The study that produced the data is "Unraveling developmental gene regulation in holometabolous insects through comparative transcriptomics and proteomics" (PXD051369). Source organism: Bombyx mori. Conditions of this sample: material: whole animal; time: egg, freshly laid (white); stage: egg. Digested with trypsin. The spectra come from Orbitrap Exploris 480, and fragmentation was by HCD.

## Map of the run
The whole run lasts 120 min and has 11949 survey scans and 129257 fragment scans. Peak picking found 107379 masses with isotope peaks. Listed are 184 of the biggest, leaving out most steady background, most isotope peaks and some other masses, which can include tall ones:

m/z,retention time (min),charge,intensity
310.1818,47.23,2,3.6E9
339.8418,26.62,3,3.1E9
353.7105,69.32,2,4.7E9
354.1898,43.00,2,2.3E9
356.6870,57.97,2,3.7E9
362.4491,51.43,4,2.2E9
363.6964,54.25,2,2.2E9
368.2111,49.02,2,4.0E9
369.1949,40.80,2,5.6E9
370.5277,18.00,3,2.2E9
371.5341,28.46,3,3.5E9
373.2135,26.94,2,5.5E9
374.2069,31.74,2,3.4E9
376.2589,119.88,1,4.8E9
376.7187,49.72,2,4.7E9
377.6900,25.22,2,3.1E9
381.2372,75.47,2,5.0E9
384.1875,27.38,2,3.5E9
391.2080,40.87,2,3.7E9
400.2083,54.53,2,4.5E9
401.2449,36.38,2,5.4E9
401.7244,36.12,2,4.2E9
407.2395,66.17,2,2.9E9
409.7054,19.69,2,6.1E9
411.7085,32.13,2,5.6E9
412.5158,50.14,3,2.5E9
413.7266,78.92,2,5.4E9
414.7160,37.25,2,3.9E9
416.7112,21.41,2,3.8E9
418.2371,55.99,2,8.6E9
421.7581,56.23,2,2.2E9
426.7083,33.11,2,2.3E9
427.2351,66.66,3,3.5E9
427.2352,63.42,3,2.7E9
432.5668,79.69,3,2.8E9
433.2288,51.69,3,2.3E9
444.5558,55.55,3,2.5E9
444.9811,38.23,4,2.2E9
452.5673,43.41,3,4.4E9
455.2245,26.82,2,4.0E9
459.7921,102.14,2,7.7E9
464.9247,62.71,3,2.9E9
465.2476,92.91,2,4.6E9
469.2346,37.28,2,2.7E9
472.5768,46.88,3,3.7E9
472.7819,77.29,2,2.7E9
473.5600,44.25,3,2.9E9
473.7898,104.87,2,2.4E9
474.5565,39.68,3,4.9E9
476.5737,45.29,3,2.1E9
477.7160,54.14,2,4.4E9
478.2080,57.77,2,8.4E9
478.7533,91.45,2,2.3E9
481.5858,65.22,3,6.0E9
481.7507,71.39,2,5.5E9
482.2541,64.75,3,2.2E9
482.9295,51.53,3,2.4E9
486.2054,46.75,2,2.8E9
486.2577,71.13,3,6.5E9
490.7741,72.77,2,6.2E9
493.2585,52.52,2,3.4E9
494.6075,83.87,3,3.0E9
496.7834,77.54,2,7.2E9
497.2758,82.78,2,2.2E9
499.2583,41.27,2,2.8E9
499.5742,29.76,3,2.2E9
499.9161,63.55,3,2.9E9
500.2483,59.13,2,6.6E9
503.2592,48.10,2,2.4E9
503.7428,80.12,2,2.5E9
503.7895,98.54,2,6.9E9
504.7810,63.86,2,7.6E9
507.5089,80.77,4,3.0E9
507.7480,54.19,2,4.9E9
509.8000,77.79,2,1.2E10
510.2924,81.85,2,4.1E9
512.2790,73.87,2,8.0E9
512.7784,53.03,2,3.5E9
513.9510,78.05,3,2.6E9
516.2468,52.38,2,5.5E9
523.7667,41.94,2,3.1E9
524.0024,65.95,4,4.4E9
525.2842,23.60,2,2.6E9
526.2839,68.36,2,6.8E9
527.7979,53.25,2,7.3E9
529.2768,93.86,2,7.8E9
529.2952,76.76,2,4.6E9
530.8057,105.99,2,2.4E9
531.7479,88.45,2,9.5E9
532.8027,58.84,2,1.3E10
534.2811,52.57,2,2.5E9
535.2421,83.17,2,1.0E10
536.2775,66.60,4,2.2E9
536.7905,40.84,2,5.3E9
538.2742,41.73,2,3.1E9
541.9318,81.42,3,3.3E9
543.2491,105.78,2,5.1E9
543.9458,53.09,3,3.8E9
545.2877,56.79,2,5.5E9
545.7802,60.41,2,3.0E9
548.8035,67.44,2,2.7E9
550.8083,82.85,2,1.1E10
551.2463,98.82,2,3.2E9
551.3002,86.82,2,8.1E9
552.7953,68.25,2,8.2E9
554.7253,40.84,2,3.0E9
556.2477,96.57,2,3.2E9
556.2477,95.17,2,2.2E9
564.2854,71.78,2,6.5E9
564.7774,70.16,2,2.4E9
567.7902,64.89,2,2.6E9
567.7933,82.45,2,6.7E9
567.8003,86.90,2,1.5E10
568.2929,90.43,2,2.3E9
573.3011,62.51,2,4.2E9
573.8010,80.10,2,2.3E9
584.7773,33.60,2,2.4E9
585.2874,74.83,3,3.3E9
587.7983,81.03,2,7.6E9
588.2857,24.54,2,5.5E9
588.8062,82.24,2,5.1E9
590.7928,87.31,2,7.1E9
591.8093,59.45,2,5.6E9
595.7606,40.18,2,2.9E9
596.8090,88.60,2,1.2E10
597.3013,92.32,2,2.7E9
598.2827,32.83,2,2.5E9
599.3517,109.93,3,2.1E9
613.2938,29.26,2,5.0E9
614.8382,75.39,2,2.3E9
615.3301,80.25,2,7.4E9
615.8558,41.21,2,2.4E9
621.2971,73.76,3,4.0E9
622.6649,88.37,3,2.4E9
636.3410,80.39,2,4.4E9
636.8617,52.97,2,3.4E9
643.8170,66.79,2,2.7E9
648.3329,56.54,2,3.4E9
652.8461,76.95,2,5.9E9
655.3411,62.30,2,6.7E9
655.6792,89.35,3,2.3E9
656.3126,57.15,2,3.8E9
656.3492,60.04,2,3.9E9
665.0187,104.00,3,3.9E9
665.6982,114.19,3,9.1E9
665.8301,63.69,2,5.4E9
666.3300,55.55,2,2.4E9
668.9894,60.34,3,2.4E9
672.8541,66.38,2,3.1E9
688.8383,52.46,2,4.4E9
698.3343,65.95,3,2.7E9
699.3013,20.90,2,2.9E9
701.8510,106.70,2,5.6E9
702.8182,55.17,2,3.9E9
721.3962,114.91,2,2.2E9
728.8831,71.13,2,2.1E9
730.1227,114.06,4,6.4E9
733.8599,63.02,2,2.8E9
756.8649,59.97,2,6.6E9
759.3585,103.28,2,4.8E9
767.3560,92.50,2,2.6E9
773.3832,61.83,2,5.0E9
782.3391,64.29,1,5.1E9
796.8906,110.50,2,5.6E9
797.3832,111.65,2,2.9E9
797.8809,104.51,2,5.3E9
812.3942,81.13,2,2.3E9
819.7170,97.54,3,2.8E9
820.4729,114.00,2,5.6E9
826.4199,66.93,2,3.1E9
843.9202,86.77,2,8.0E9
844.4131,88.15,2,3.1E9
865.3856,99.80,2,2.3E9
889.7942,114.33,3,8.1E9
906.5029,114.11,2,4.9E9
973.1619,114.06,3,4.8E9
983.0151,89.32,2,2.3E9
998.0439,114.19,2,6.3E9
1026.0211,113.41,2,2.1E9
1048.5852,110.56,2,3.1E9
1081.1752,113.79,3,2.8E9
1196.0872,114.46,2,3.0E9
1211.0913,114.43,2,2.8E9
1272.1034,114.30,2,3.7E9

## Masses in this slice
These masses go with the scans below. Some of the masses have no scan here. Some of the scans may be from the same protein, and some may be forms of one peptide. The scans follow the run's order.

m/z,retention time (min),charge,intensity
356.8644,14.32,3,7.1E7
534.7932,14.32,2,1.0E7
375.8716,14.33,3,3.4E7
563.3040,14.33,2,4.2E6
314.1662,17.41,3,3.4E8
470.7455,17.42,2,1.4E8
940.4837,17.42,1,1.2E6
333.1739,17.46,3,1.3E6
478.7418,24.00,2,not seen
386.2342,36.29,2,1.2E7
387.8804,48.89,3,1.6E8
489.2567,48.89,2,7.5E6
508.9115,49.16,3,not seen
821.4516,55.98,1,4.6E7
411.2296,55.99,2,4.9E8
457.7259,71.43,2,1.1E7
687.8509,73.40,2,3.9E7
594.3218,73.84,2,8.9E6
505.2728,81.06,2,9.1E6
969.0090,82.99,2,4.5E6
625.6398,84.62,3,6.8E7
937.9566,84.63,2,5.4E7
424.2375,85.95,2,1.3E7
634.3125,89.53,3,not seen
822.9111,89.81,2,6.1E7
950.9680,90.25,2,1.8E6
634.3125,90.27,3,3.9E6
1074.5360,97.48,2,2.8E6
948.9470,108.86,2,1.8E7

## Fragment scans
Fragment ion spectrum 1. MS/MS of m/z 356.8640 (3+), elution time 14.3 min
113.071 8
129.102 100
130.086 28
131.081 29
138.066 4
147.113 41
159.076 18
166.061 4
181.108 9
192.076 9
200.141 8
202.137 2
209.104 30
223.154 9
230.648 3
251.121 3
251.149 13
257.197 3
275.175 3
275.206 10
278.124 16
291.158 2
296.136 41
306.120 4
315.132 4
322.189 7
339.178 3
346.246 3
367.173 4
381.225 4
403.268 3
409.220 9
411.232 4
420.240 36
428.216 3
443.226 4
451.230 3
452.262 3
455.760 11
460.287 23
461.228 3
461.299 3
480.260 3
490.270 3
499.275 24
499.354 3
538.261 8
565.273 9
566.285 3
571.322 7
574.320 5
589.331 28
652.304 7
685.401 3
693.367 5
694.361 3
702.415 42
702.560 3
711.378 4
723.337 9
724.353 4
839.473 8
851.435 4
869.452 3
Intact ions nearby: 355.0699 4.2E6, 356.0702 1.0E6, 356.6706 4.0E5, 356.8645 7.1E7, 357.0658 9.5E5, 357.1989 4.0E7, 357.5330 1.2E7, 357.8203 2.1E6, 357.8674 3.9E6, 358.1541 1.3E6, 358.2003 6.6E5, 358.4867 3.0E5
Interpreted peaks:
- 147.113: y1
- 275.206: y2
- 346.246: y3
- 403.268: y4
- 202.137: y4++
- 460.287: y5
- 230.648: y5++
- 589.331: y6
- 702.415: y7
- 839.473: y8
- 420.240: y8++
- 455.760: y9++
- 499.275: y10++
- 159.076: b2
- 367.173: b4
- 480.260: b5
- 723.337: b8
- 129.102: y1-H2O
- 130.086: y1-NH3
- 257.197: y2-H2O
- 571.322: y6-H2O
- 411.232: y8-H2O++
- 490.270: y10-H2O++
- 131.081: a2
- 339.178: a4
- 452.262: a5
- 181.108: internal-AH-CO
- 200.141: internal-AK
- 209.104: internal-AH
- 223.154: internal-HL-CO
- 251.149: internal-HL
- 278.124: internal-SAH-H2O
- 296.136: internal-SAH
- 315.132: internal-EGGA
- 322.189: internal-AHL
- 409.220: internal-SAHL
- 451.230: internal-AHLE
Hits:
1. ASAHLEGGAKK (99%)
Source protein: Glyceraldehyde-3-phosphate dehydrogenase (BmGAPDH, Q1EPM0)

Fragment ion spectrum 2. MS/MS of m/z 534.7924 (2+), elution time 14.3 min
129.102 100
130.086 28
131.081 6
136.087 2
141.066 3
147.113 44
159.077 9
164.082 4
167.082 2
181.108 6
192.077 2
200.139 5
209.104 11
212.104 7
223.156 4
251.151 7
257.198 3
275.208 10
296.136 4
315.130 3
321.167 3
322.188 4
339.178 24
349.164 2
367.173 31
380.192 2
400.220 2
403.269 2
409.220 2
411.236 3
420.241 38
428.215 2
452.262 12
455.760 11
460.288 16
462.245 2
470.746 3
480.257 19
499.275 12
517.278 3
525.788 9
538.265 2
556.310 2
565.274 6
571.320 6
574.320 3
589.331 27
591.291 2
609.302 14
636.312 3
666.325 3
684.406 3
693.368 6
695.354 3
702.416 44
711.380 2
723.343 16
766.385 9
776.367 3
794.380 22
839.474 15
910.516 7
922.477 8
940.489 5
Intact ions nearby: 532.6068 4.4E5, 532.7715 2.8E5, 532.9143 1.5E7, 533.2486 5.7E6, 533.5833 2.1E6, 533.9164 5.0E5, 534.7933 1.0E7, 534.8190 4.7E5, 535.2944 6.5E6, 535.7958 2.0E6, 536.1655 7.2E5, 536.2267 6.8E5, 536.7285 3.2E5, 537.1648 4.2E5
Same neutral mass as scan 1, in a different charge state and at about the same time. Recurring here: scan 1's y4, y5, y6, y7, y8, y8++, y9++ and y10++.
Interpreted peaks:
- 147.113: y1
- 275.208: y2
- 403.269: y4
- 460.288: y5
- 589.331: y6
- 702.416: y7
- 839.474: y8
- 420.241: y8++
- 910.516: y9
- 455.760: y9++
- 499.275: y10++
- 159.077: b2
- 367.173: b4
- 480.257: b5
- 609.302: b6
- 666.325: b7
- 723.343: b8
- 794.380: b9
- 922.477: b10
- 129.102: y1-H2O
- 130.086: y1-NH3
- 257.198: y2-H2O
- 571.320: y6-H2O
- 684.406: y7-H2O
- 411.236: y8-H2O++
- 141.066: b2-H2O
- 212.104: b3-H2O
- 349.164: b4-H2O
- 462.245: b5-H2O
- 591.291: b6-H2O
- 776.367: b9-H2O
- 131.081: a2
- 339.178: a4
- 452.262: a5
- 766.385: a9
- 525.788: precursor-H2O++
- 181.108: internal-AH-CO
- 200.139: internal-AK
- 209.104: internal-AH
- 223.156: internal-HL-CO
- 251.151: internal-HL
- 296.136: internal-SAH
- 315.130: internal-EGGA
- 322.188: internal-AHL
- 380.192: internal-HLE
- 409.220: internal-SAHL
Hits:
1. ASAHLEGGAKK (99%)
Source protein: Glyceraldehyde-3-phosphate dehydrogenase (BmGAPDH, Q1EPM0)

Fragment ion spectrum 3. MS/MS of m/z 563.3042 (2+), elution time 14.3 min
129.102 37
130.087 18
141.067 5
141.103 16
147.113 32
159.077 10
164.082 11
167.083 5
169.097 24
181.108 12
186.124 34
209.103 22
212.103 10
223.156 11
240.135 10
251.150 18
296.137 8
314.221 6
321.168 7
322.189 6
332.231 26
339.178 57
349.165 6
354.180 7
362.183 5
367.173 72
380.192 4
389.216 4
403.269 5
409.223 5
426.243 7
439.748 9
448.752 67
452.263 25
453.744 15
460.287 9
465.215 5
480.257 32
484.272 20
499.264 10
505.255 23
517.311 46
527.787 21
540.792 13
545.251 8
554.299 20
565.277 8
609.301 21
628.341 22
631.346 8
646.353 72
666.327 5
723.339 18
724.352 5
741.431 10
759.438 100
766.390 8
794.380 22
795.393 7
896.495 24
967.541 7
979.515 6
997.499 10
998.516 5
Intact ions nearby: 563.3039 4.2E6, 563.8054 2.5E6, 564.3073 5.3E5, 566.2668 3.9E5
Against scan 2, the neutral mass is about 57.02 Da heavier. The peaks in common include scan 2's b2, b4, b5, b6, b7, b8, b9 and y1. Moved by the same mass: scan 2's y2 to 332.231, y4 to 460.287, y5 to 517.311, y6 to 646.353, y7 to 759.438.
Interpreted peaks:
- 147.113: y1
- 332.231: y2
- 403.269: y3
- 460.287: y4
- 517.311: y5
- 646.353: y6
- 759.438: y7
- 896.495: y8
- 448.752: y8++
- 967.541: y9
- 484.272: y9++
- 527.787: y10++
- 159.077: b2
- 367.173: b4
- 480.257: b5
- 609.301: b6
- 666.327: b7
- 723.339: b8
- 794.380: b9
- 129.102: y1-H2O
- 130.087: y1-NH3
- 314.221: y2-H2O
- 628.341: y6-H2O
- 741.431: y7-H2O
- 439.748: y8-H2O++
- 141.067: b2-H2O
- 212.103: b3-H2O
- 349.165: b4-H2O
- 339.178: a4
- 452.263: a5
- 766.390: a9
- 554.299: precursor-H2O++
- 181.108: internal-AH-CO
- 209.103: internal-AH
- 223.156: internal-HL-CO
- 251.150: internal-HL
- 296.137: internal-SAH
- 322.189: internal-AHL
- 362.183: internal-HLE-H2O
- 380.192: internal-HLE
- 409.223: internal-SAHL
Hits:
1. ASAHLEGGAK(cam)K (90%)
Source protein: Glyceraldehyde-3-phosphate dehydrogenase (BmGAPDH, Q1EPM0)

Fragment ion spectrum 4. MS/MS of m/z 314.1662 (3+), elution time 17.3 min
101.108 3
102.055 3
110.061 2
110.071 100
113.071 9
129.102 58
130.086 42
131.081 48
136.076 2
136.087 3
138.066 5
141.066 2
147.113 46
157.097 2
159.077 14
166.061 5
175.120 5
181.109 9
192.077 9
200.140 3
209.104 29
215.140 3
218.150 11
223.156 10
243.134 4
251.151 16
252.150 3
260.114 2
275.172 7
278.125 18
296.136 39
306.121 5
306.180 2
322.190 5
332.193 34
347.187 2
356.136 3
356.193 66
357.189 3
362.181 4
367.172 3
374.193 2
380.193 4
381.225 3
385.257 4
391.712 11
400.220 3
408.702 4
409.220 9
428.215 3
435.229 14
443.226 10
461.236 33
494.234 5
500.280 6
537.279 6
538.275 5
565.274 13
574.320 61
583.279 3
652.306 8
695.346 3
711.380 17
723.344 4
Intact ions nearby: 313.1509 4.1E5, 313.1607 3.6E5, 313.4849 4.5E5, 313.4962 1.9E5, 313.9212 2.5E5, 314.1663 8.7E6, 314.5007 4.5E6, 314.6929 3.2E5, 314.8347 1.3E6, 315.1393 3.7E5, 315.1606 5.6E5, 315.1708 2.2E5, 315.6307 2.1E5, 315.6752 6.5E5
Against scan 1, this peptide measures about 128.09 Da lighter. The peaks in common include scan 1's b2, b4, b8 and y1. Moved by the same mass: scan 1's y3 to 218.150 (y2 here), y4 to 275.172 (y3 here), y5 to 332.193 (y4 here), y6 to 461.236 (y5 here), y7 to 574.320 (y6 here).
Interpreted peaks:
- 147.113: y1
- 218.150: y2
- 275.172: y3
- 332.193: y4
- 461.236: y5
- 574.320: y6
- 711.380: y7
- 356.193: y7++
- 391.712: y8++
- 435.229: y9++
- 159.077: b2
- 367.172: b4
- 723.344: b8
- 129.102: y1-H2O
- 130.086: y1-NH3
- 200.140: y2-H2O
- 443.226: y5-H2O
- 347.187: y7-H2O++
- 141.066: b2-H2O
- 131.081: a2
- 695.346: a8
- 181.109: internal-AH-CO
- 209.104: internal-AH
- 215.140: internal-LE-CO
- 223.156: internal-HL-CO
- 243.134: internal-LE
- 251.151: internal-HL
- 278.125: internal-SAH-H2O
- 296.136: internal-SAH
- 322.190: internal-AHL
- 362.181: internal-HLE-H2O
- 380.193: internal-HLE
- 409.220: internal-SAHL
- 101.108: imm K
- 102.055: imm E
- 110.071: imm H
Hits:
1. ASAHLEGGAK (99%)
Source protein: Glyceraldehyde-3-phosphate dehydrogenase (BmGAPDH, Q1EPM0)

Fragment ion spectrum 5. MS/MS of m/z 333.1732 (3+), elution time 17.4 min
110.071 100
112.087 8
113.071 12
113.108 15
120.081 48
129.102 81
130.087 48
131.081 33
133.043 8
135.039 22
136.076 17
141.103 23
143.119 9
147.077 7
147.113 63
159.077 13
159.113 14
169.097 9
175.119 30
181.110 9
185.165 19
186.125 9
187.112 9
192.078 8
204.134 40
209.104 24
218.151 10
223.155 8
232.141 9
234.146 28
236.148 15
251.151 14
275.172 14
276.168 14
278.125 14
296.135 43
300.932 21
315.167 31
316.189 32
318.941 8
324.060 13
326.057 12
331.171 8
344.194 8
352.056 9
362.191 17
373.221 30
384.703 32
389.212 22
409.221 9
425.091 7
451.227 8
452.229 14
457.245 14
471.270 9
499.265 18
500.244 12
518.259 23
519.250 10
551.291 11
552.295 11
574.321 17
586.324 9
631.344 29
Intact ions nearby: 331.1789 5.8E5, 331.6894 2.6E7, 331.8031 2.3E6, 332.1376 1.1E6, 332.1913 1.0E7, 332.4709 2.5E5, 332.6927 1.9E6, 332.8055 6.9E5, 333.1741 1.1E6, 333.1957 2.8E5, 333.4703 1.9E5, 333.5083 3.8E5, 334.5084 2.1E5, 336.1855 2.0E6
Relative to scan 4, the neutral mass is about 57.02 Da heavier. The peaks in common include scan 4's b2, y1, y2 and y3. Shifted by that mass, divided by the ion's charge: scan 4's y5 to 518.259, y6 to 631.344, y7++ to 384.703.
Interpreted peaks:
- 147.113: y1
- 218.151: y2
- 275.172: y3
- 518.259: y5
- 631.344: y6
- 384.703: y7++
- 159.077: b2
- 129.102: y1-H2O
- 130.087: y1-NH3
- 315.167: y4-NH3
- 500.244: y5-H2O
- 131.081: a2
- 278.125: internal-SAH-H2O
- 296.135: internal-SAH
- 409.221: internal-SAHL
- 110.071: imm H
Hits:
1. ASAHLE(cam)GGAK (60%)
Source protein: Glyceraldehyde-3-phosphate dehydrogenase (BmGAPDH, Q1EPM0), if the peptide is right

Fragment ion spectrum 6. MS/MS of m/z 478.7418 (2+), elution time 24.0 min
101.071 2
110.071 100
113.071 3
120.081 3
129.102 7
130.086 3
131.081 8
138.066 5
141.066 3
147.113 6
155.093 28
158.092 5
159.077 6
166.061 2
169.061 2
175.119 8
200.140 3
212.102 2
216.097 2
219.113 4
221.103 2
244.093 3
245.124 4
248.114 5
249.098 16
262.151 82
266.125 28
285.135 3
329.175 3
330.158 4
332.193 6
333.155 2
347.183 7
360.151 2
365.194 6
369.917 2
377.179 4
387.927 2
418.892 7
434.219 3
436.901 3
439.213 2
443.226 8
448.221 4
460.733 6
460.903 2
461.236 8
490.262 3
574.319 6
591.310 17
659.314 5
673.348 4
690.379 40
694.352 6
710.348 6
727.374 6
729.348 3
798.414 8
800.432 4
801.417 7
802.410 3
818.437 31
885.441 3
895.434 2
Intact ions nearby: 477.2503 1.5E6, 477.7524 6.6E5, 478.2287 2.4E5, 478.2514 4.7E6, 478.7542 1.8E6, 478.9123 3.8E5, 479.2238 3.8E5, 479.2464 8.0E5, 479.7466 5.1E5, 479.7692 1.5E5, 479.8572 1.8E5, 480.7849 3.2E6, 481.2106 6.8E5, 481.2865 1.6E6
Against scan 4, the neutral mass is about 15.99 Da heavier. The peaks in common include that scan's b2, y1, y4, y5 and y6. Moved by the same mass, divided by the ion's charge: scan 4's y7 to 727.374, y9++ to 443.226.
Interpreted peaks:
- 147.113: y1
- 332.193: y4
- 461.236: y5
- 574.319: y6
- 727.374: y7
- 798.414: y8
- 885.441: y9
- 443.226: y9++
- 159.077: b2
- 129.102: y1-H2O
- 130.086: y1-NH3
- 200.140: y2-H2O
- 710.348: y7-NH3
- 434.219: y9-H2O++
- 141.066: b2-H2O
- 212.102: b3-H2O
- 131.081: a2
- 244.093: internal-EGG
- 110.071: imm H
Hits:
1. ASAH(ox)LEGGAK (90%)
Source protein: Glyceraldehyde-3-phosphate dehydrogenase (BmGAPDH, Q1EPM0)

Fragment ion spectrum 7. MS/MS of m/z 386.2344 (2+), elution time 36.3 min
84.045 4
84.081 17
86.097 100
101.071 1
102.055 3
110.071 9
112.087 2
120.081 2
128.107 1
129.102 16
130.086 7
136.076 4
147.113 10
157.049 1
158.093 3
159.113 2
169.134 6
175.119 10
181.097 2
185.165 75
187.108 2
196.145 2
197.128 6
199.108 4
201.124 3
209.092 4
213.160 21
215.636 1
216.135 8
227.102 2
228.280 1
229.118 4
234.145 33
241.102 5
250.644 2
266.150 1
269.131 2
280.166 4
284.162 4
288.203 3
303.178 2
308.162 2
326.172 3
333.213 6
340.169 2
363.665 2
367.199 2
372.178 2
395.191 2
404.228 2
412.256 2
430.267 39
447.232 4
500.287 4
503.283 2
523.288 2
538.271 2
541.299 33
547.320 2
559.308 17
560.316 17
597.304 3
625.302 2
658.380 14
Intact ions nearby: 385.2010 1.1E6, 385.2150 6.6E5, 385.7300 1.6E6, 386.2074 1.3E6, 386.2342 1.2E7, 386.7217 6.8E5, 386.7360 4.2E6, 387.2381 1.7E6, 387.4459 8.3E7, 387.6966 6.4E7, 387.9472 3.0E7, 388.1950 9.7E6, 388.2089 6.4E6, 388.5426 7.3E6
Interpreted peaks:
- 147.113: y1
- 234.145: y2
- 333.213: y3
- 430.267: y4
- 215.636: y4++
- 559.308: y5
- 658.380: y6
- 213.160: b2
- 129.102: y1-H2O
- 130.086: y1-NH3
- 216.135: y2-H2O
- 412.256: y4-H2O
- 541.299: y5-H2O
- 185.165: a2
- 159.113: internal-VS-CO
- 169.134: internal-PV-CO
- 187.108: internal-VS
- 197.128: internal-PV
- 199.108: internal-EP-CO
- 201.124: internal-VE-CO
- 209.092: internal-EP-H2O
- 227.102: internal-EP
- 229.118: internal-VE
- 266.150: internal-PVS-H2O
- 284.162: internal-PVS
- 308.162: internal-VEP-H2O
- 326.172: internal-VEP
- 84.045: imm E-H2O
- 84.081: imm K-NH3
- 86.097: imm L/I
- 102.055: imm E
Hits:
1. LVEPVSK (95%)
Source protein: Mitochondrial cardiolipin hydrolase (A0A8R2ASF6)

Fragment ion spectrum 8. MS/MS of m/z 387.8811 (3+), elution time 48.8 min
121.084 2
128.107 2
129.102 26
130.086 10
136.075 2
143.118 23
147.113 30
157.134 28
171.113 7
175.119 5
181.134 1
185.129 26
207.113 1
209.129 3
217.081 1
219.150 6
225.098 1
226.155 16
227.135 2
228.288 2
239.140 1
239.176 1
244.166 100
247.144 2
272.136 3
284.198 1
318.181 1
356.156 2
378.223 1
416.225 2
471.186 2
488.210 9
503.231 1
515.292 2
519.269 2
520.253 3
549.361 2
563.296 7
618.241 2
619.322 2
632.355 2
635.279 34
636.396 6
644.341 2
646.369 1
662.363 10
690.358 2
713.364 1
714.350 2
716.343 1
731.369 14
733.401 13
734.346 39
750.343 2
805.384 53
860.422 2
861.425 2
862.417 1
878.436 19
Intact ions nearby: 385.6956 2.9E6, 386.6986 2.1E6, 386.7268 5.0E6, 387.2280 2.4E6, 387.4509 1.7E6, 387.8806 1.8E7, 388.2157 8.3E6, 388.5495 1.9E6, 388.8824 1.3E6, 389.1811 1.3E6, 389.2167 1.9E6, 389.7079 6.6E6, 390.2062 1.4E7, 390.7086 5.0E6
Interpreted peaks:
- 147.113: y1
- 244.166: y2
- 515.292: y4
- 644.341: y5
- 731.369: y6
- 878.436: y7
- 185.129: b2
- 284.198: b3
- 129.102: y1-H2O
- 130.086: y1-NH3
- 226.155: y2-H2O
- 713.364: y6-H2O
- 860.422: y7-H2O
- 157.134: a2
- 143.118: internal-AV-CO
- 171.113: internal-AV
- 217.081: internal-SE
- 219.150: internal-VF-CO
- 247.144: internal-VF
- 272.136: internal-RD
- 318.181: internal-AVF
- 488.210: internal-SERD
- 520.253: internal-FSER
Hits:
1. IAVFSERDPK (99%)
Source protein: Glyceraldehyde-3-phosphate dehydrogenase (BmGAPDH, Q1EPM0)

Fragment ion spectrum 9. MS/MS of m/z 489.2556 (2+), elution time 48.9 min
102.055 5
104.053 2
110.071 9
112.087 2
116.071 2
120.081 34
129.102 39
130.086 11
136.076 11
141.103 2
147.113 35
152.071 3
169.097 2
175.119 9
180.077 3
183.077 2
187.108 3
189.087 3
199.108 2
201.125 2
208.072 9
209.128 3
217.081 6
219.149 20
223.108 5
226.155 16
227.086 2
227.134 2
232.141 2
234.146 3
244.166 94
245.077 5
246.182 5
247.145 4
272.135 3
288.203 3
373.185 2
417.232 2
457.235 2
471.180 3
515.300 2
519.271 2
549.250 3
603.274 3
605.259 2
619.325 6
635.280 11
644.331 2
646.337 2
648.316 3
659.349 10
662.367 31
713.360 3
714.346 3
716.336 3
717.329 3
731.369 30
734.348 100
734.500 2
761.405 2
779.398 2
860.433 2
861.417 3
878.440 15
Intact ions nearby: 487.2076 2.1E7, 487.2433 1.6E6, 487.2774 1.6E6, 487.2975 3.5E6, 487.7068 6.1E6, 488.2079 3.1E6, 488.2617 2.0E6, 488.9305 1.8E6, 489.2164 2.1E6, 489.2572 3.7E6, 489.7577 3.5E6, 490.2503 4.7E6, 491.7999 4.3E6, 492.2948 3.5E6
Against scan 8, the neutral mass is about 184.12 Da lighter. The two peak together, so the shorter may have broken off the longer in the ion source. Shared peaks include that scan's y1, y2, y5, y6 and y7.
Interpreted peaks:
- 147.113: y1
- 244.166: y2
- 644.331: y5
- 731.369: y6
- 878.440: y7
- 247.145: b2
- 619.325: b5
- 734.348: b6
- 129.102: y1-H2O
- 130.086: y1-NH3
- 226.155: y2-H2O
- 713.360: y6-H2O
- 714.346: y6-NH3
- 860.433: y7-H2O
- 861.417: y7-NH3
- 716.336: b6-H2O
- 219.149: a2
- 189.087: internal-SE-CO
- 217.081: internal-SE
- 272.135: internal-RD
- 373.185: internal-SER
- 102.055: imm E
- 112.087: imm R-NH3
- 120.081: imm F
Hits:
1. VFSERDPK (99%)
Source protein: Glyceraldehyde-3-phosphate dehydrogenase (BmGAPDH, Q1EPM0)

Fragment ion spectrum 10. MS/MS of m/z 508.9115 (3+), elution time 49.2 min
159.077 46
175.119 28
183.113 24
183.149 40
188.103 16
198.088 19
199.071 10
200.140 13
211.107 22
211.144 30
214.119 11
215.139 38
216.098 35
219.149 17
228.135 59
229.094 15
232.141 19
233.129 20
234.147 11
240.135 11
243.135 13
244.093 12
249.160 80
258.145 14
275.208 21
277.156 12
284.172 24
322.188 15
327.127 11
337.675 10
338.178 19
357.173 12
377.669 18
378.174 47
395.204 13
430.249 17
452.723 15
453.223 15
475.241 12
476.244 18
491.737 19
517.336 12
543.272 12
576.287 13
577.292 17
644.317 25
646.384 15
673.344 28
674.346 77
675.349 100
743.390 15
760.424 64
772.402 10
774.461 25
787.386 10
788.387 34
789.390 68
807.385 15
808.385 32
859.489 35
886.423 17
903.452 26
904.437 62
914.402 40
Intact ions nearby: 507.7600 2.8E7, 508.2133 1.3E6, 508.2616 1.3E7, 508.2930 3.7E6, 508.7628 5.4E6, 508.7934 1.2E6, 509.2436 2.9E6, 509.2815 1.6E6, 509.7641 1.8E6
Interpreted peaks:
- 284.172: y2
- 543.272: y4
- 644.317: y5
- 807.385: y6
- 904.437: y7
- 452.723: y7++
- 277.156: b2
- 395.204: y3-NH3
- 886.423: y7-H2O
- 249.160: a2
- 453.223: y7++ iso1
Hits:
1. YINTEPYTMQHK (99%)
Source protein: Mitochondrial cardiolipin hydrolase (A0A8R2ASF6)
Probably mixed in: LNNPTGGWR, 2+, precursor 507.76. Ions: y1 175.119, b2 228.135, y4 475.241, y5 576.287, y6 673.344, y7 787.386

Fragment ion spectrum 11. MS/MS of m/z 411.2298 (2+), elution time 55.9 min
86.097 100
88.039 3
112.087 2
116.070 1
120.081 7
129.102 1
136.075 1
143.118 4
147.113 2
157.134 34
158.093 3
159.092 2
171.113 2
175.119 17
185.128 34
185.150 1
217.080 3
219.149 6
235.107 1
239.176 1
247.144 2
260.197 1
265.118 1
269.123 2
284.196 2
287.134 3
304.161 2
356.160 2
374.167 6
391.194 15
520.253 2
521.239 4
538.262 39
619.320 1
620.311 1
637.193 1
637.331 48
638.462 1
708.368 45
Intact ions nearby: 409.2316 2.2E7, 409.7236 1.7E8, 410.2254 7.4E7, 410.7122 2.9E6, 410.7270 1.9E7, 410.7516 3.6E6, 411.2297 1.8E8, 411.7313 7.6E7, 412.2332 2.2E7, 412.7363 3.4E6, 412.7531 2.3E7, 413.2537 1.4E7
Against scan 8, the neutral mass is about 340.18 Da lighter. The peaks in common include scan 8's b2 and b3. Shifted by that mass: that scan's y4 to 175.119 (y1 here), y5 to 304.161 (y2 here), y6 to 391.194 (y3 here), y7 to 538.262 (y4 here).
Interpreted peaks:
- 175.119: y1
- 304.161: y2
- 391.194: y3
- 538.262: y4
- 637.331: y5
- 708.368: y6
- 185.128: b2
- 284.196: b3
- 158.093: y1-NH3
- 287.134: y2-NH3
- 374.167: y3-NH3
- 520.253: y4-H2O
- 521.239: y4-NH3
- 619.320: y5-H2O
- 157.134: a2
- 143.118: internal-AV-CO
- 171.113: internal-AV
- 217.080: internal-SE
- 219.149: internal-VF-CO
- 235.107: internal-FS
- 247.144: internal-VF
- 86.097: imm L/I
- 112.087: imm R-NH3
- 120.081: imm F
Hits:
1. IAVFSER (99%)
Source protein: Glyceraldehyde-3-phosphate dehydrogenase (BmGAPDH, Q1EPM0)

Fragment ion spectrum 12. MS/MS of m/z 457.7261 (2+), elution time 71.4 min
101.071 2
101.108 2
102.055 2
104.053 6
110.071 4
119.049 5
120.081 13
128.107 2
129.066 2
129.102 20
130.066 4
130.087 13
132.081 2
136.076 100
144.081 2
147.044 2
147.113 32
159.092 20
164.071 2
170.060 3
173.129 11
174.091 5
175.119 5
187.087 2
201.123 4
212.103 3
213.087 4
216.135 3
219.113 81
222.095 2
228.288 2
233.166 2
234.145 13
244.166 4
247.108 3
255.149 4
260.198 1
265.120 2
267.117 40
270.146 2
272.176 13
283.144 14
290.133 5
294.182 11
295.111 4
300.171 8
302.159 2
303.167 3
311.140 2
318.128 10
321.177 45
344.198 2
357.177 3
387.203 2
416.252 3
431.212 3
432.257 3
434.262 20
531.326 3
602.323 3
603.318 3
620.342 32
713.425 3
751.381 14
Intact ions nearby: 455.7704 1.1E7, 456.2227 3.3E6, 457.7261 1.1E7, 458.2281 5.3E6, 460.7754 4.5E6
Interpreted peaks:
- 147.113: y1
- 234.145: y2
- 321.177: y3
- 434.262: y4
- 620.342: y5
- 751.381: y6
- 295.111: b2
- 129.102: y1-H2O
- 130.087: y1-NH3
- 216.135: y2-H2O
- 303.167: y3-H2O
- 416.252: y4-H2O
- 603.318: y5-NH3
- 302.159: y5-NH3++
- 267.117: a2
- 173.129: internal-LS-CO
- 201.123: internal-LS
- 272.176: internal-WL-CO
- 290.133: internal-MW-CO
- 300.171: internal-WL
- 318.128: internal-MW
- 387.203: internal-WLS
- 431.212: internal-MWL
- 101.108: imm K
- 104.053: imm M
- 136.076: imm Y
- 159.092: imm W
Hits:
1. YMWLSSK (99%)
Source protein: Mitochondrial cardiolipin hydrolase (A0A8R2ASF6)

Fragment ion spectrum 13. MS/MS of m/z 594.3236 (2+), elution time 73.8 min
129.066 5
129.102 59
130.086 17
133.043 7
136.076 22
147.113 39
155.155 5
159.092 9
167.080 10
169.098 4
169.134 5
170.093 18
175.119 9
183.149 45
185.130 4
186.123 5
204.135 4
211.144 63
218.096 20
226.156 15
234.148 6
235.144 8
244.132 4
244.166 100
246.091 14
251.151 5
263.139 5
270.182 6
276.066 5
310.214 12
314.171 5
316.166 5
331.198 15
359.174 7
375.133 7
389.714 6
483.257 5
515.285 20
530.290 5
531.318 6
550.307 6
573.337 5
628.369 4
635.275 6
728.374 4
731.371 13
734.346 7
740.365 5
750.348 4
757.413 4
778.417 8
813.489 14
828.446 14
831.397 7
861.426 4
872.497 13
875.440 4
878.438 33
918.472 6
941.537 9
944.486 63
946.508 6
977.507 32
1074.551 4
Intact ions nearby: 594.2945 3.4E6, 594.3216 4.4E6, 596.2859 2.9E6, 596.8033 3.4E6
Compared with scan 8, this peptide measures about 26.01 Da heavier. Shared peaks include that scan's y1, y2, y6 and y7. Shifted by that mass: scan 8's b2 to 211.144, b3 to 310.214.
Interpreted peaks:
- 147.113: y1
- 244.166: y2
- 731.371: y6
- 878.438: y7
- 977.507: y8
- 211.144: b2
- 310.214: b3
- 944.486: b8
- 129.102: y1-H2O
- 130.086: y1-NH3
- 226.156: y2-H2O
- 183.149: a2
Hits:
1. (+26)-IAVFSERDPK (80%)
Source protein: Glyceraldehyde-3-phosphate dehydrogenase (BmGAPDH, Q1EPM0), if the peptide is right

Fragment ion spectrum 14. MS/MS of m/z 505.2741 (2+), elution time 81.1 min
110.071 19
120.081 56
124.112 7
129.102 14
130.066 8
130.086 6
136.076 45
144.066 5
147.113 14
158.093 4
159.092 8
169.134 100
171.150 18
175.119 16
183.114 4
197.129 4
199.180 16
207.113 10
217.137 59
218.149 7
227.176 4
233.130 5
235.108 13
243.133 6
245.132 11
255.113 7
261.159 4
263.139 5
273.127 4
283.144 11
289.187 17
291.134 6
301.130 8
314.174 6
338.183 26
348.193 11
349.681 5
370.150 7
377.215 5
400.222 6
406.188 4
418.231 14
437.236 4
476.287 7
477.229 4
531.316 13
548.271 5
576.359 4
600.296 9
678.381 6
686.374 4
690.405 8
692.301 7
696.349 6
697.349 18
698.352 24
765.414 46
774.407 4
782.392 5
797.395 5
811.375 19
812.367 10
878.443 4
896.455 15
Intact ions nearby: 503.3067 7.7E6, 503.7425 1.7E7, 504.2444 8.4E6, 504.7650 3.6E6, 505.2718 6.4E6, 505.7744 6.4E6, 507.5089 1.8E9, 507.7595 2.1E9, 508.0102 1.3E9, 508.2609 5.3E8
Interpreted peaks:
- 147.113: y1
- 218.149: y2
- 289.187: y3
- 418.231: y4
- 531.316: y5
- 678.381: y6
- 765.414: y7
- 896.455: y8
- 245.132: b2
- 129.102: y1-H2O
- 130.086: y1-NH3
- 400.222: y4-H2O
- 878.443: y8-H2O
- 217.137: a2
- 348.193: internal-SFI
- 120.081: imm F
Hits:
1. LMSFIEAAK (99%)
Source protein: Mitochondrial cardiolipin hydrolase (A0A8R2ASF6)

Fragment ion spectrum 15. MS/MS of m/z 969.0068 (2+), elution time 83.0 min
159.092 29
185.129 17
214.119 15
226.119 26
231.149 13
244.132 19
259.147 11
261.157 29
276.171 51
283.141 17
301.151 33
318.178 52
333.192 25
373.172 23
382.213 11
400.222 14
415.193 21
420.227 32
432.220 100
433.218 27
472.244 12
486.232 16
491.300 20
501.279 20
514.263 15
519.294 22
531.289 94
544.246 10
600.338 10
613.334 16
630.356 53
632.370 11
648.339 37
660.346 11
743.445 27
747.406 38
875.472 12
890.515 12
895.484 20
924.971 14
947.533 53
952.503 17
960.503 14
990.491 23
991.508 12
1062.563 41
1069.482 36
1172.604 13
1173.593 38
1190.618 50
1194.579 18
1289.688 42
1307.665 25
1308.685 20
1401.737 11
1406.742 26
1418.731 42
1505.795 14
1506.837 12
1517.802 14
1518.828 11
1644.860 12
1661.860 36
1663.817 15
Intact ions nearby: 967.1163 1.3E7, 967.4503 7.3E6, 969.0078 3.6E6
Interpreted peaks:
- 261.157: y2
- 318.178: y3
- 432.220: y4
- 531.289: y5
- 630.356: y6
- 743.445: y7
- 890.515: y8
- 947.533: y9
- 1062.563: y10
- 1190.618: y11
- 1289.688: y12
- 1418.731: y13
- 1517.802: y14
- 1661.860: y16
- 895.484: y17++
- 276.171: b2
- 333.192: b3
- 420.227: b4
- 519.294: b5
- 648.339: b6
- 747.406: b7
- 875.472: b8
- 990.491: b9
- 1194.579: b11
- 1307.665: b12
- 1406.742: b13
- 1505.795: b14
- 244.132: y2-NH3
- 301.151: y3-NH3
- 415.193: y4-NH3
- 514.263: y5-NH3
- 613.334: y6-NH3
- 1172.604: y11-H2O
- 1173.593: y11-NH3
- 259.147: b2-NH3
- 501.279: b5-H2O
- 491.300: a5
- 960.503: precursor-NH3++
- 214.119: internal-VN
- 373.172: internal-GSVE
Hits:
1. FKGSVEVQDGFLVVNGNK (99%)
Source protein: Glyceraldehyde-3-phosphate dehydrogenase (BmGAPDH, Q1EPM0)

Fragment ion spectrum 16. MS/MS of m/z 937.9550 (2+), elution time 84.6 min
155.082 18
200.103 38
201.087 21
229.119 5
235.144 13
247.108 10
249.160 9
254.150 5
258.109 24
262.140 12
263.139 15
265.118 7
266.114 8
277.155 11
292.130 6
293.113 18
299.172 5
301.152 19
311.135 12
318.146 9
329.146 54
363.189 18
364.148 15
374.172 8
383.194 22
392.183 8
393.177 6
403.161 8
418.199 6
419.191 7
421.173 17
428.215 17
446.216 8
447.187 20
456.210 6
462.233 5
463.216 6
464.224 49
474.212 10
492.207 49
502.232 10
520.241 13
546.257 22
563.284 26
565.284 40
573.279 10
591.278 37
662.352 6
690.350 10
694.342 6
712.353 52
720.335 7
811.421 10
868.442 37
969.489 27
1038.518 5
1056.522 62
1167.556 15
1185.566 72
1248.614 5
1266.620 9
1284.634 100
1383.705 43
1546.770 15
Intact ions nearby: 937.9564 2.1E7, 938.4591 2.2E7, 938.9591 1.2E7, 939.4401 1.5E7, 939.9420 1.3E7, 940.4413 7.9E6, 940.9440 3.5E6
Interpreted peaks:
- 262.140: y2
- 363.189: y3
- 565.284: y5
- 712.353: y6
- 811.421: y7
- 868.442: y8
- 969.489: y9
- 1056.522: y10
- 1185.566: y11
- 1284.634: y12
- 1383.705: y13
- 1546.770: y14
- 200.103: b3
- 329.146: b4
- 492.207: b5
- 591.278: b6
- 690.350: b7
- 694.342: y6-H2O
- 1038.518: y10-H2O
- 1167.556: y11-H2O
- 1266.620: y12-H2O
- 311.135: b4-H2O
- 301.152: a4
- 563.284: a6
- 662.352: a7
- 201.087: internal-AE
- 229.119: internal-VE
- 235.144: internal-YV-CO
- 258.109: internal-GAE
- 263.139: internal-YV
- 265.118: internal-EY-CO
- 293.113: internal-EY
- 364.148: internal-AEY
- 374.172: internal-EYV-H2O
- 392.183: internal-EYV
- 421.173: internal-GAEY
- 463.216: internal-AEYV
Hits:
1. AGAEYVVESTGVFTTTDK (99%)
Source protein: Glyceraldehyde-3-phosphate dehydrogenase (BmGAPDH, Q1EPM0)

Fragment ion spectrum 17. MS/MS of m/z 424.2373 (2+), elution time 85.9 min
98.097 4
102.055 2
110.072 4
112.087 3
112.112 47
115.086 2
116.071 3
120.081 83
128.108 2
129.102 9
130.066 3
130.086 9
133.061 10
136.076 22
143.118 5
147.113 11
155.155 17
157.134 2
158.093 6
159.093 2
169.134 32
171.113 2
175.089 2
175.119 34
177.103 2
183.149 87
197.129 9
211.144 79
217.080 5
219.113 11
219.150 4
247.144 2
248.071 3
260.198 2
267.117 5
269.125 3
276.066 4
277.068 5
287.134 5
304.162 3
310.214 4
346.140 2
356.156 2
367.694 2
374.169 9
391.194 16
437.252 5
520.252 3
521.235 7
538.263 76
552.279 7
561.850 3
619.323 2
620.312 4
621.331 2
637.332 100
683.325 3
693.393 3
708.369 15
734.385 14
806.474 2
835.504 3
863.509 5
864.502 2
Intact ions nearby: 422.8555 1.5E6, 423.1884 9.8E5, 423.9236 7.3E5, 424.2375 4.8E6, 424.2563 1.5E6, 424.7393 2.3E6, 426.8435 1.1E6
Relative to scan 11, the neutral mass is about 26.01 Da heavier. Shared peaks include scan 11's y1, y2, y3, y4, y5 and y6. Shifted by that mass: scan 11's b2 to 211.144, b3 to 310.214.
Interpreted peaks:
- 175.119: y1
- 304.162: y2
- 391.194: y3
- 538.263: y4
- 637.332: y5
- 708.369: y6
- 211.144: b2
- 310.214: b3
- 158.093: y1-NH3
- 287.134: y2-NH3
- 374.169: y3-NH3
- 520.252: y4-H2O
- 521.235: y4-NH3
- 619.323: y5-H2O
- 112.112: a1
- 183.149: a2
- 143.118: internal-AV-CO
- 171.113: internal-AV
- 217.080: internal-SE
- 219.150: internal-VF-CO
- 247.144: internal-VF
- 102.055: imm E
- 112.087: imm R-NH3
- 120.081: imm F
Hits:
1. (+26)-IAVFSER (80%)
Source protein: Glyceraldehyde-3-phosphate dehydrogenase (BmGAPDH, Q1EPM0), if the peptide is right

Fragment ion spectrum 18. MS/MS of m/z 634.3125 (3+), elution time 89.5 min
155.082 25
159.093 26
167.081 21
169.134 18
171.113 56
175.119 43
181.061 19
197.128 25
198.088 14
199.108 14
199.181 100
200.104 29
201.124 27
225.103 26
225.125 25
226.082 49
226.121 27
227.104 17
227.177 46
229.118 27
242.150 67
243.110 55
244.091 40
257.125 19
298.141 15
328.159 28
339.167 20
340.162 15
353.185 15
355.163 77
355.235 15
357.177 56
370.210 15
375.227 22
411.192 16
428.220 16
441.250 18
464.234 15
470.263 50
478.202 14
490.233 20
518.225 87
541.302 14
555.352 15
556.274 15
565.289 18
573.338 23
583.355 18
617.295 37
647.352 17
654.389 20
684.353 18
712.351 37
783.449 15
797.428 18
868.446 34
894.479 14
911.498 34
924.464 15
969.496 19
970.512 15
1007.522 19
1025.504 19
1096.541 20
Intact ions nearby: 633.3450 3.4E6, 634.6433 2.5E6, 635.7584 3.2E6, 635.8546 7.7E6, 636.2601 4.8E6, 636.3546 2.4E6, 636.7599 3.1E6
Compared with scan 16, this peptide measures about 26.02 Da heavier. Shared peaks include that scan's y5, y6, y8 and y9. Moved by the same mass: that scan's b3 to 226.121, b4 to 355.163, b5 to 518.225, b6 to 617.295.
Interpreted peaks:
- 464.234: y4
- 565.289: y5
- 712.351: y6
- 868.446: y8
- 969.496: y9
- 155.082: b2
- 226.121: b3
- 355.163: b4
- 518.225: b5
- 617.295: b6
- 490.233: a5
Hits:
1. (+26)-AGAEYVVESTGVFTTTDK (90%)
Source protein: Glyceraldehyde-3-phosphate dehydrogenase (BmGAPDH, Q1EPM0)

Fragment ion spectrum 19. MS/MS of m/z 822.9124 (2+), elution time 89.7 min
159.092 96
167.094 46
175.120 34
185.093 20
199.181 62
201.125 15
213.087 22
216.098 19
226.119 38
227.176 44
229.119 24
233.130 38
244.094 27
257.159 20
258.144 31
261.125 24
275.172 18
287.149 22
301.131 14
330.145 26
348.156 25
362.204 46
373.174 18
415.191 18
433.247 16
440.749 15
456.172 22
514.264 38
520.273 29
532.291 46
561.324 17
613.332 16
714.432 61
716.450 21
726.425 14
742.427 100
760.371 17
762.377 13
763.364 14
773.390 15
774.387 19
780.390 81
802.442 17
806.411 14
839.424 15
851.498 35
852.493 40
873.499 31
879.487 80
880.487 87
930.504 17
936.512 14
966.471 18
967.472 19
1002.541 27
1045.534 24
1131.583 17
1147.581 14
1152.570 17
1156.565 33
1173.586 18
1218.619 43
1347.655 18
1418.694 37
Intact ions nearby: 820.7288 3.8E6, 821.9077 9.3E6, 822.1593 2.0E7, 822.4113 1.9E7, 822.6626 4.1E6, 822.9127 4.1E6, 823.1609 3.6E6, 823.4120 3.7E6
Interpreted peaks:
- 415.191: y4
- 514.264: y5
- 613.332: y6
- 726.425: y7
- 873.499: y8
- 930.504: y9
- 1045.534: y10
- 1173.586: y11
- 373.174: b4
- 1131.583: b11
- 1156.565: y11-NH3
- 226.119: b3-H2O
Hits:
1. GSVEVQDGFLVVN(-nh3)GNK (40%)
Source protein: Glyceraldehyde-3-phosphate dehydrogenase (BmGAPDH, Q1EPM0), if the peptide is right

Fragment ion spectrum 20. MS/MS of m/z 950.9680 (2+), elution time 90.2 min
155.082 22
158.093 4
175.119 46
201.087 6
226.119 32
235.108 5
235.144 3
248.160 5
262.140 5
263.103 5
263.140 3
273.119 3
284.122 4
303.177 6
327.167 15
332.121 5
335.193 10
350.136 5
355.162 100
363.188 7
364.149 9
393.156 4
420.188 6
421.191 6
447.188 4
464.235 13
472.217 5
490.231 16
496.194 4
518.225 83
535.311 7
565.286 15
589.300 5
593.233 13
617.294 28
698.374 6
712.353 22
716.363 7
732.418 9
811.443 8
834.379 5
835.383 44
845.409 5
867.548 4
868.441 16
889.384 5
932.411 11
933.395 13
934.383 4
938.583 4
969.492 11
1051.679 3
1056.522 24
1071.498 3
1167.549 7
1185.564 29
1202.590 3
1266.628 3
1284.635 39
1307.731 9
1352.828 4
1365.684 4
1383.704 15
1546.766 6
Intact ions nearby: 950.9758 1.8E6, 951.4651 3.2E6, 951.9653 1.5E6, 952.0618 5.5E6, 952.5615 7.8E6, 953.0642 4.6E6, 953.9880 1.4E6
Same neutral mass as scan 18, at another charge. Shared peaks include that scan's b4, b5, b6, y4, y5, y6, y8 and y9.
Interpreted peaks:
- 262.140: y2
- 363.188: y3
- 464.235: y4
- 565.286: y5
- 712.353: y6
- 868.441: y8
- 969.492: y9
- 1056.522: y10
- 1185.564: y11
- 1284.635: y12
- 1383.704: y13
- 1546.766: y14
- 155.082: b2
- 226.119: b3
- 355.162: b4
- 518.225: b5
- 617.294: b6
- 716.363: b7
- 845.409: b8
- 1167.549: y11-H2O
- 1266.628: y12-H2O
- 1365.684: y13-H2O
- 327.167: a4
- 490.231: a5
- 589.300: a6
- 201.087: internal-AE
- 235.144: internal-YV-CO
- 263.140: internal-YV
- 364.149: internal-AEY
Hits:
1. (+26)-AGAEYVVESTGVFTTTDK (90%)
Source protein: Glyceraldehyde-3-phosphate dehydrogenase (BmGAPDH, Q1EPM0)

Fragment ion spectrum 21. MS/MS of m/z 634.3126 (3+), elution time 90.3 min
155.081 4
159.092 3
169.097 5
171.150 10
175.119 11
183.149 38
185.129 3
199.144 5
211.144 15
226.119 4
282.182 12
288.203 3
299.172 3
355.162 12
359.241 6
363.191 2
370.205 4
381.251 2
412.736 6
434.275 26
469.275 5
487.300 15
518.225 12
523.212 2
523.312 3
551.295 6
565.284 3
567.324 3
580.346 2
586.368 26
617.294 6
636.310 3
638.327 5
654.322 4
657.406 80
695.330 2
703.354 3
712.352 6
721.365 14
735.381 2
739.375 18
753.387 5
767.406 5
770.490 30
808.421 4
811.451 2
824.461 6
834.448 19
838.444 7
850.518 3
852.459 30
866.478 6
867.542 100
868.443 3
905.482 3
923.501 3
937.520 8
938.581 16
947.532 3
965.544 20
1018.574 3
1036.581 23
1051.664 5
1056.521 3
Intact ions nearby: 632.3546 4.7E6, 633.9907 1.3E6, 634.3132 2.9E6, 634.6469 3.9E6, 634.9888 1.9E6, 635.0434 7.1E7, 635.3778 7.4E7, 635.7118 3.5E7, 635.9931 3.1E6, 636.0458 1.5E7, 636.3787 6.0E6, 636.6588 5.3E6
Interpreted peaks:
- 363.191: y3
- 565.284: y5
- 712.352: y6
- 868.443: y8
- 1056.521: y10
- 155.081: b2
- 226.119: b3
- 355.162: b4
- 518.225: b5
- 617.294: b6
- 695.330: y6-NH3
Hits:
1. (+26)-AGAEYVVESTGVFTTTDK (40%)
Source protein: Glyceraldehyde-3-phosphate dehydrogenase (BmGAPDH, Q1EPM0), if the peptide is right

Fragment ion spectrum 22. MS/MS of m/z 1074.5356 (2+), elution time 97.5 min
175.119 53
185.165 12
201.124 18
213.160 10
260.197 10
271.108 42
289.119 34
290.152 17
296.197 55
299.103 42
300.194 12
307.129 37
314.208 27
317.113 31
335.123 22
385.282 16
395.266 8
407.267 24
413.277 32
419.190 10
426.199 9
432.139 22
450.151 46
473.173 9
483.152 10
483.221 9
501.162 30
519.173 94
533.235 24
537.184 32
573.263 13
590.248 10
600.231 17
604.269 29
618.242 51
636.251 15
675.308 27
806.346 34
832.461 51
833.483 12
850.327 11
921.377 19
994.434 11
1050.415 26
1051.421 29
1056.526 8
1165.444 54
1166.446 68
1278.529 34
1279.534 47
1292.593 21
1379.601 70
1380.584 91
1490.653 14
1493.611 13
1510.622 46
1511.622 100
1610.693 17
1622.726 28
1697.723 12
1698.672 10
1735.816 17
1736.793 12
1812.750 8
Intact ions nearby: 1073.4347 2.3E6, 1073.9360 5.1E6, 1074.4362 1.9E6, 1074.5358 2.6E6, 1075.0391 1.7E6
Interpreted peaks:
- 260.197: y2
- 407.267: y3
- 832.461: y7
- 1292.593: y11
- 1622.726: y14
- 1735.816: y15
- 201.124: b2
- 314.208: b3
- 413.277: b4
- 1490.653: y13-NH3
- 296.197: b3-H2O
- 395.266: b4-H2O
- 385.282: a4
- 300.194: internal-SIV
- 426.199: internal-PNDV
Hits:
1. ISIVIDQSGC(cam)NEPNDVFIK (99%)
Source protein: Mitochondrial cardiolipin hydrolase (A0A8R2ASF6)

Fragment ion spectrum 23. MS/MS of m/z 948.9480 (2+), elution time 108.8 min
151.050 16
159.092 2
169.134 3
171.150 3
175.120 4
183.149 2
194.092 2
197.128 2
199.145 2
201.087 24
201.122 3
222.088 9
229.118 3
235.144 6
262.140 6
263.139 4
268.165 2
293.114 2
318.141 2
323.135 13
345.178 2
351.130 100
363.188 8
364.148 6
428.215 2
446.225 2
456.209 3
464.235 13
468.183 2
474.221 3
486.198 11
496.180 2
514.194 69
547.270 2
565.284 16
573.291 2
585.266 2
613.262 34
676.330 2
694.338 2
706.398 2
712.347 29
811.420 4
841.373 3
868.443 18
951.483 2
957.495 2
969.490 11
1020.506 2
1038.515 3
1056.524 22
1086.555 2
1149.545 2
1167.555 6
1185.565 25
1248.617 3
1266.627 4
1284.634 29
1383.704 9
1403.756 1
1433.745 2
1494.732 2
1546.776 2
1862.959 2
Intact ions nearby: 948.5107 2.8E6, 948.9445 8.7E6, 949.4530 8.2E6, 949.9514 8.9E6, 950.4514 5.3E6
Interpreted peaks: no ion series assigned
Hits: no confident match

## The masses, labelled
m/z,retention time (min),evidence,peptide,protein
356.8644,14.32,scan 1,ASAHLEGGAKK,BmGAPDH
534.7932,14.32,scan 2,ASAHLEGGAKK,BmGAPDH
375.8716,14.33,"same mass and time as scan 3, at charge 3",ASAHLEGGAK(cam)K,BmGAPDH
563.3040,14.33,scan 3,ASAHLEGGAK(cam)K,BmGAPDH
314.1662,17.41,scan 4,ASAHLEGGAK,BmGAPDH
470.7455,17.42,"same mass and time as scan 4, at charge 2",ASAHLEGGAK,BmGAPDH
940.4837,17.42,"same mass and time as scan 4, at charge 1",ASAHLEGGAK,BmGAPDH
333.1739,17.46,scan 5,ASAHLE(cam)GGAK (uncertain),"BmGAPDH, if the peptide is right"
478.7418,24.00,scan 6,ASAH(ox)LEGGAK,BmGAPDH
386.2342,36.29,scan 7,LVEPVSK,Mitochondrial cardiolipin hydrolase (A0A8R2ASF6)
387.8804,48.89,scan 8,IAVFSERDPK,BmGAPDH
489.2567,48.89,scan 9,VFSERDPK,BmGAPDH
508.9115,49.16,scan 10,YINTEPYTMQHK,Mitochondrial cardiolipin hydrolase (A0A8R2ASF6)
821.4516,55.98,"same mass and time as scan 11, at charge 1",IAVFSER,BmGAPDH
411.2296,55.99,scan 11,IAVFSER,BmGAPDH
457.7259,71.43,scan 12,YMWLSSK,Mitochondrial cardiolipin hydrolase (A0A8R2ASF6)
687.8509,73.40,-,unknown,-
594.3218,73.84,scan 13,(+26)-IAVFSERDPK (uncertain),"BmGAPDH, if the peptide is right"
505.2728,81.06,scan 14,LMSFIEAAK,Mitochondrial cardiolipin hydrolase (A0A8R2ASF6)
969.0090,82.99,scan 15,FKGSVEVQDGFLVVNGNK,BmGAPDH
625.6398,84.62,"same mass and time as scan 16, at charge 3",AGAEYVVESTGVFTTTDK,BmGAPDH
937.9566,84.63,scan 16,AGAEYVVESTGVFTTTDK,BmGAPDH
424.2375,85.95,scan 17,(+26)-IAVFSER (uncertain),"BmGAPDH, if the peptide is right"
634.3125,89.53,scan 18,(+26)-AGAEYVVESTGVFTTTDK,BmGAPDH
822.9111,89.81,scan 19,GSVEVQDGFLVVN(-nh3)GNK (only a guess),"BmGAPDH, if the peptide is right"
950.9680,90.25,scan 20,(+26)-AGAEYVVESTGVFTTTDK,BmGAPDH
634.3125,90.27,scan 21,(+26)-AGAEYVVESTGVFTTTDK (only a guess),"BmGAPDH, if the peptide is right"
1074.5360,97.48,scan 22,ISIVIDQSGC(cam)NEPNDVFIK,Mitochondrial cardiolipin hydrolase (A0A8R2ASF6)
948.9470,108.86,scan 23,unknown,-

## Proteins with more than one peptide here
- Scans 1, 2, 3, 4, 6, 8, 9, 11, 15, 16, 18 and 20: 7 peptides of Glyceraldehyde-3-phosphate dehydrogenase (BmGAPDH, Q1EPM0). These scans cover residues 53-80 and 87-115 of its 332 residues. Scans 5, 13, 17, 19 and 21 may belong here too.
- Scans 7, 10, 12, 14 and 22: 5 peptides of Mitochondrial cardiolipin hydrolase (A0A8R2ASF6). These scans cover residues 54-62, 92-110, 121-132, 168-174 and 178-184 of its 231 residues.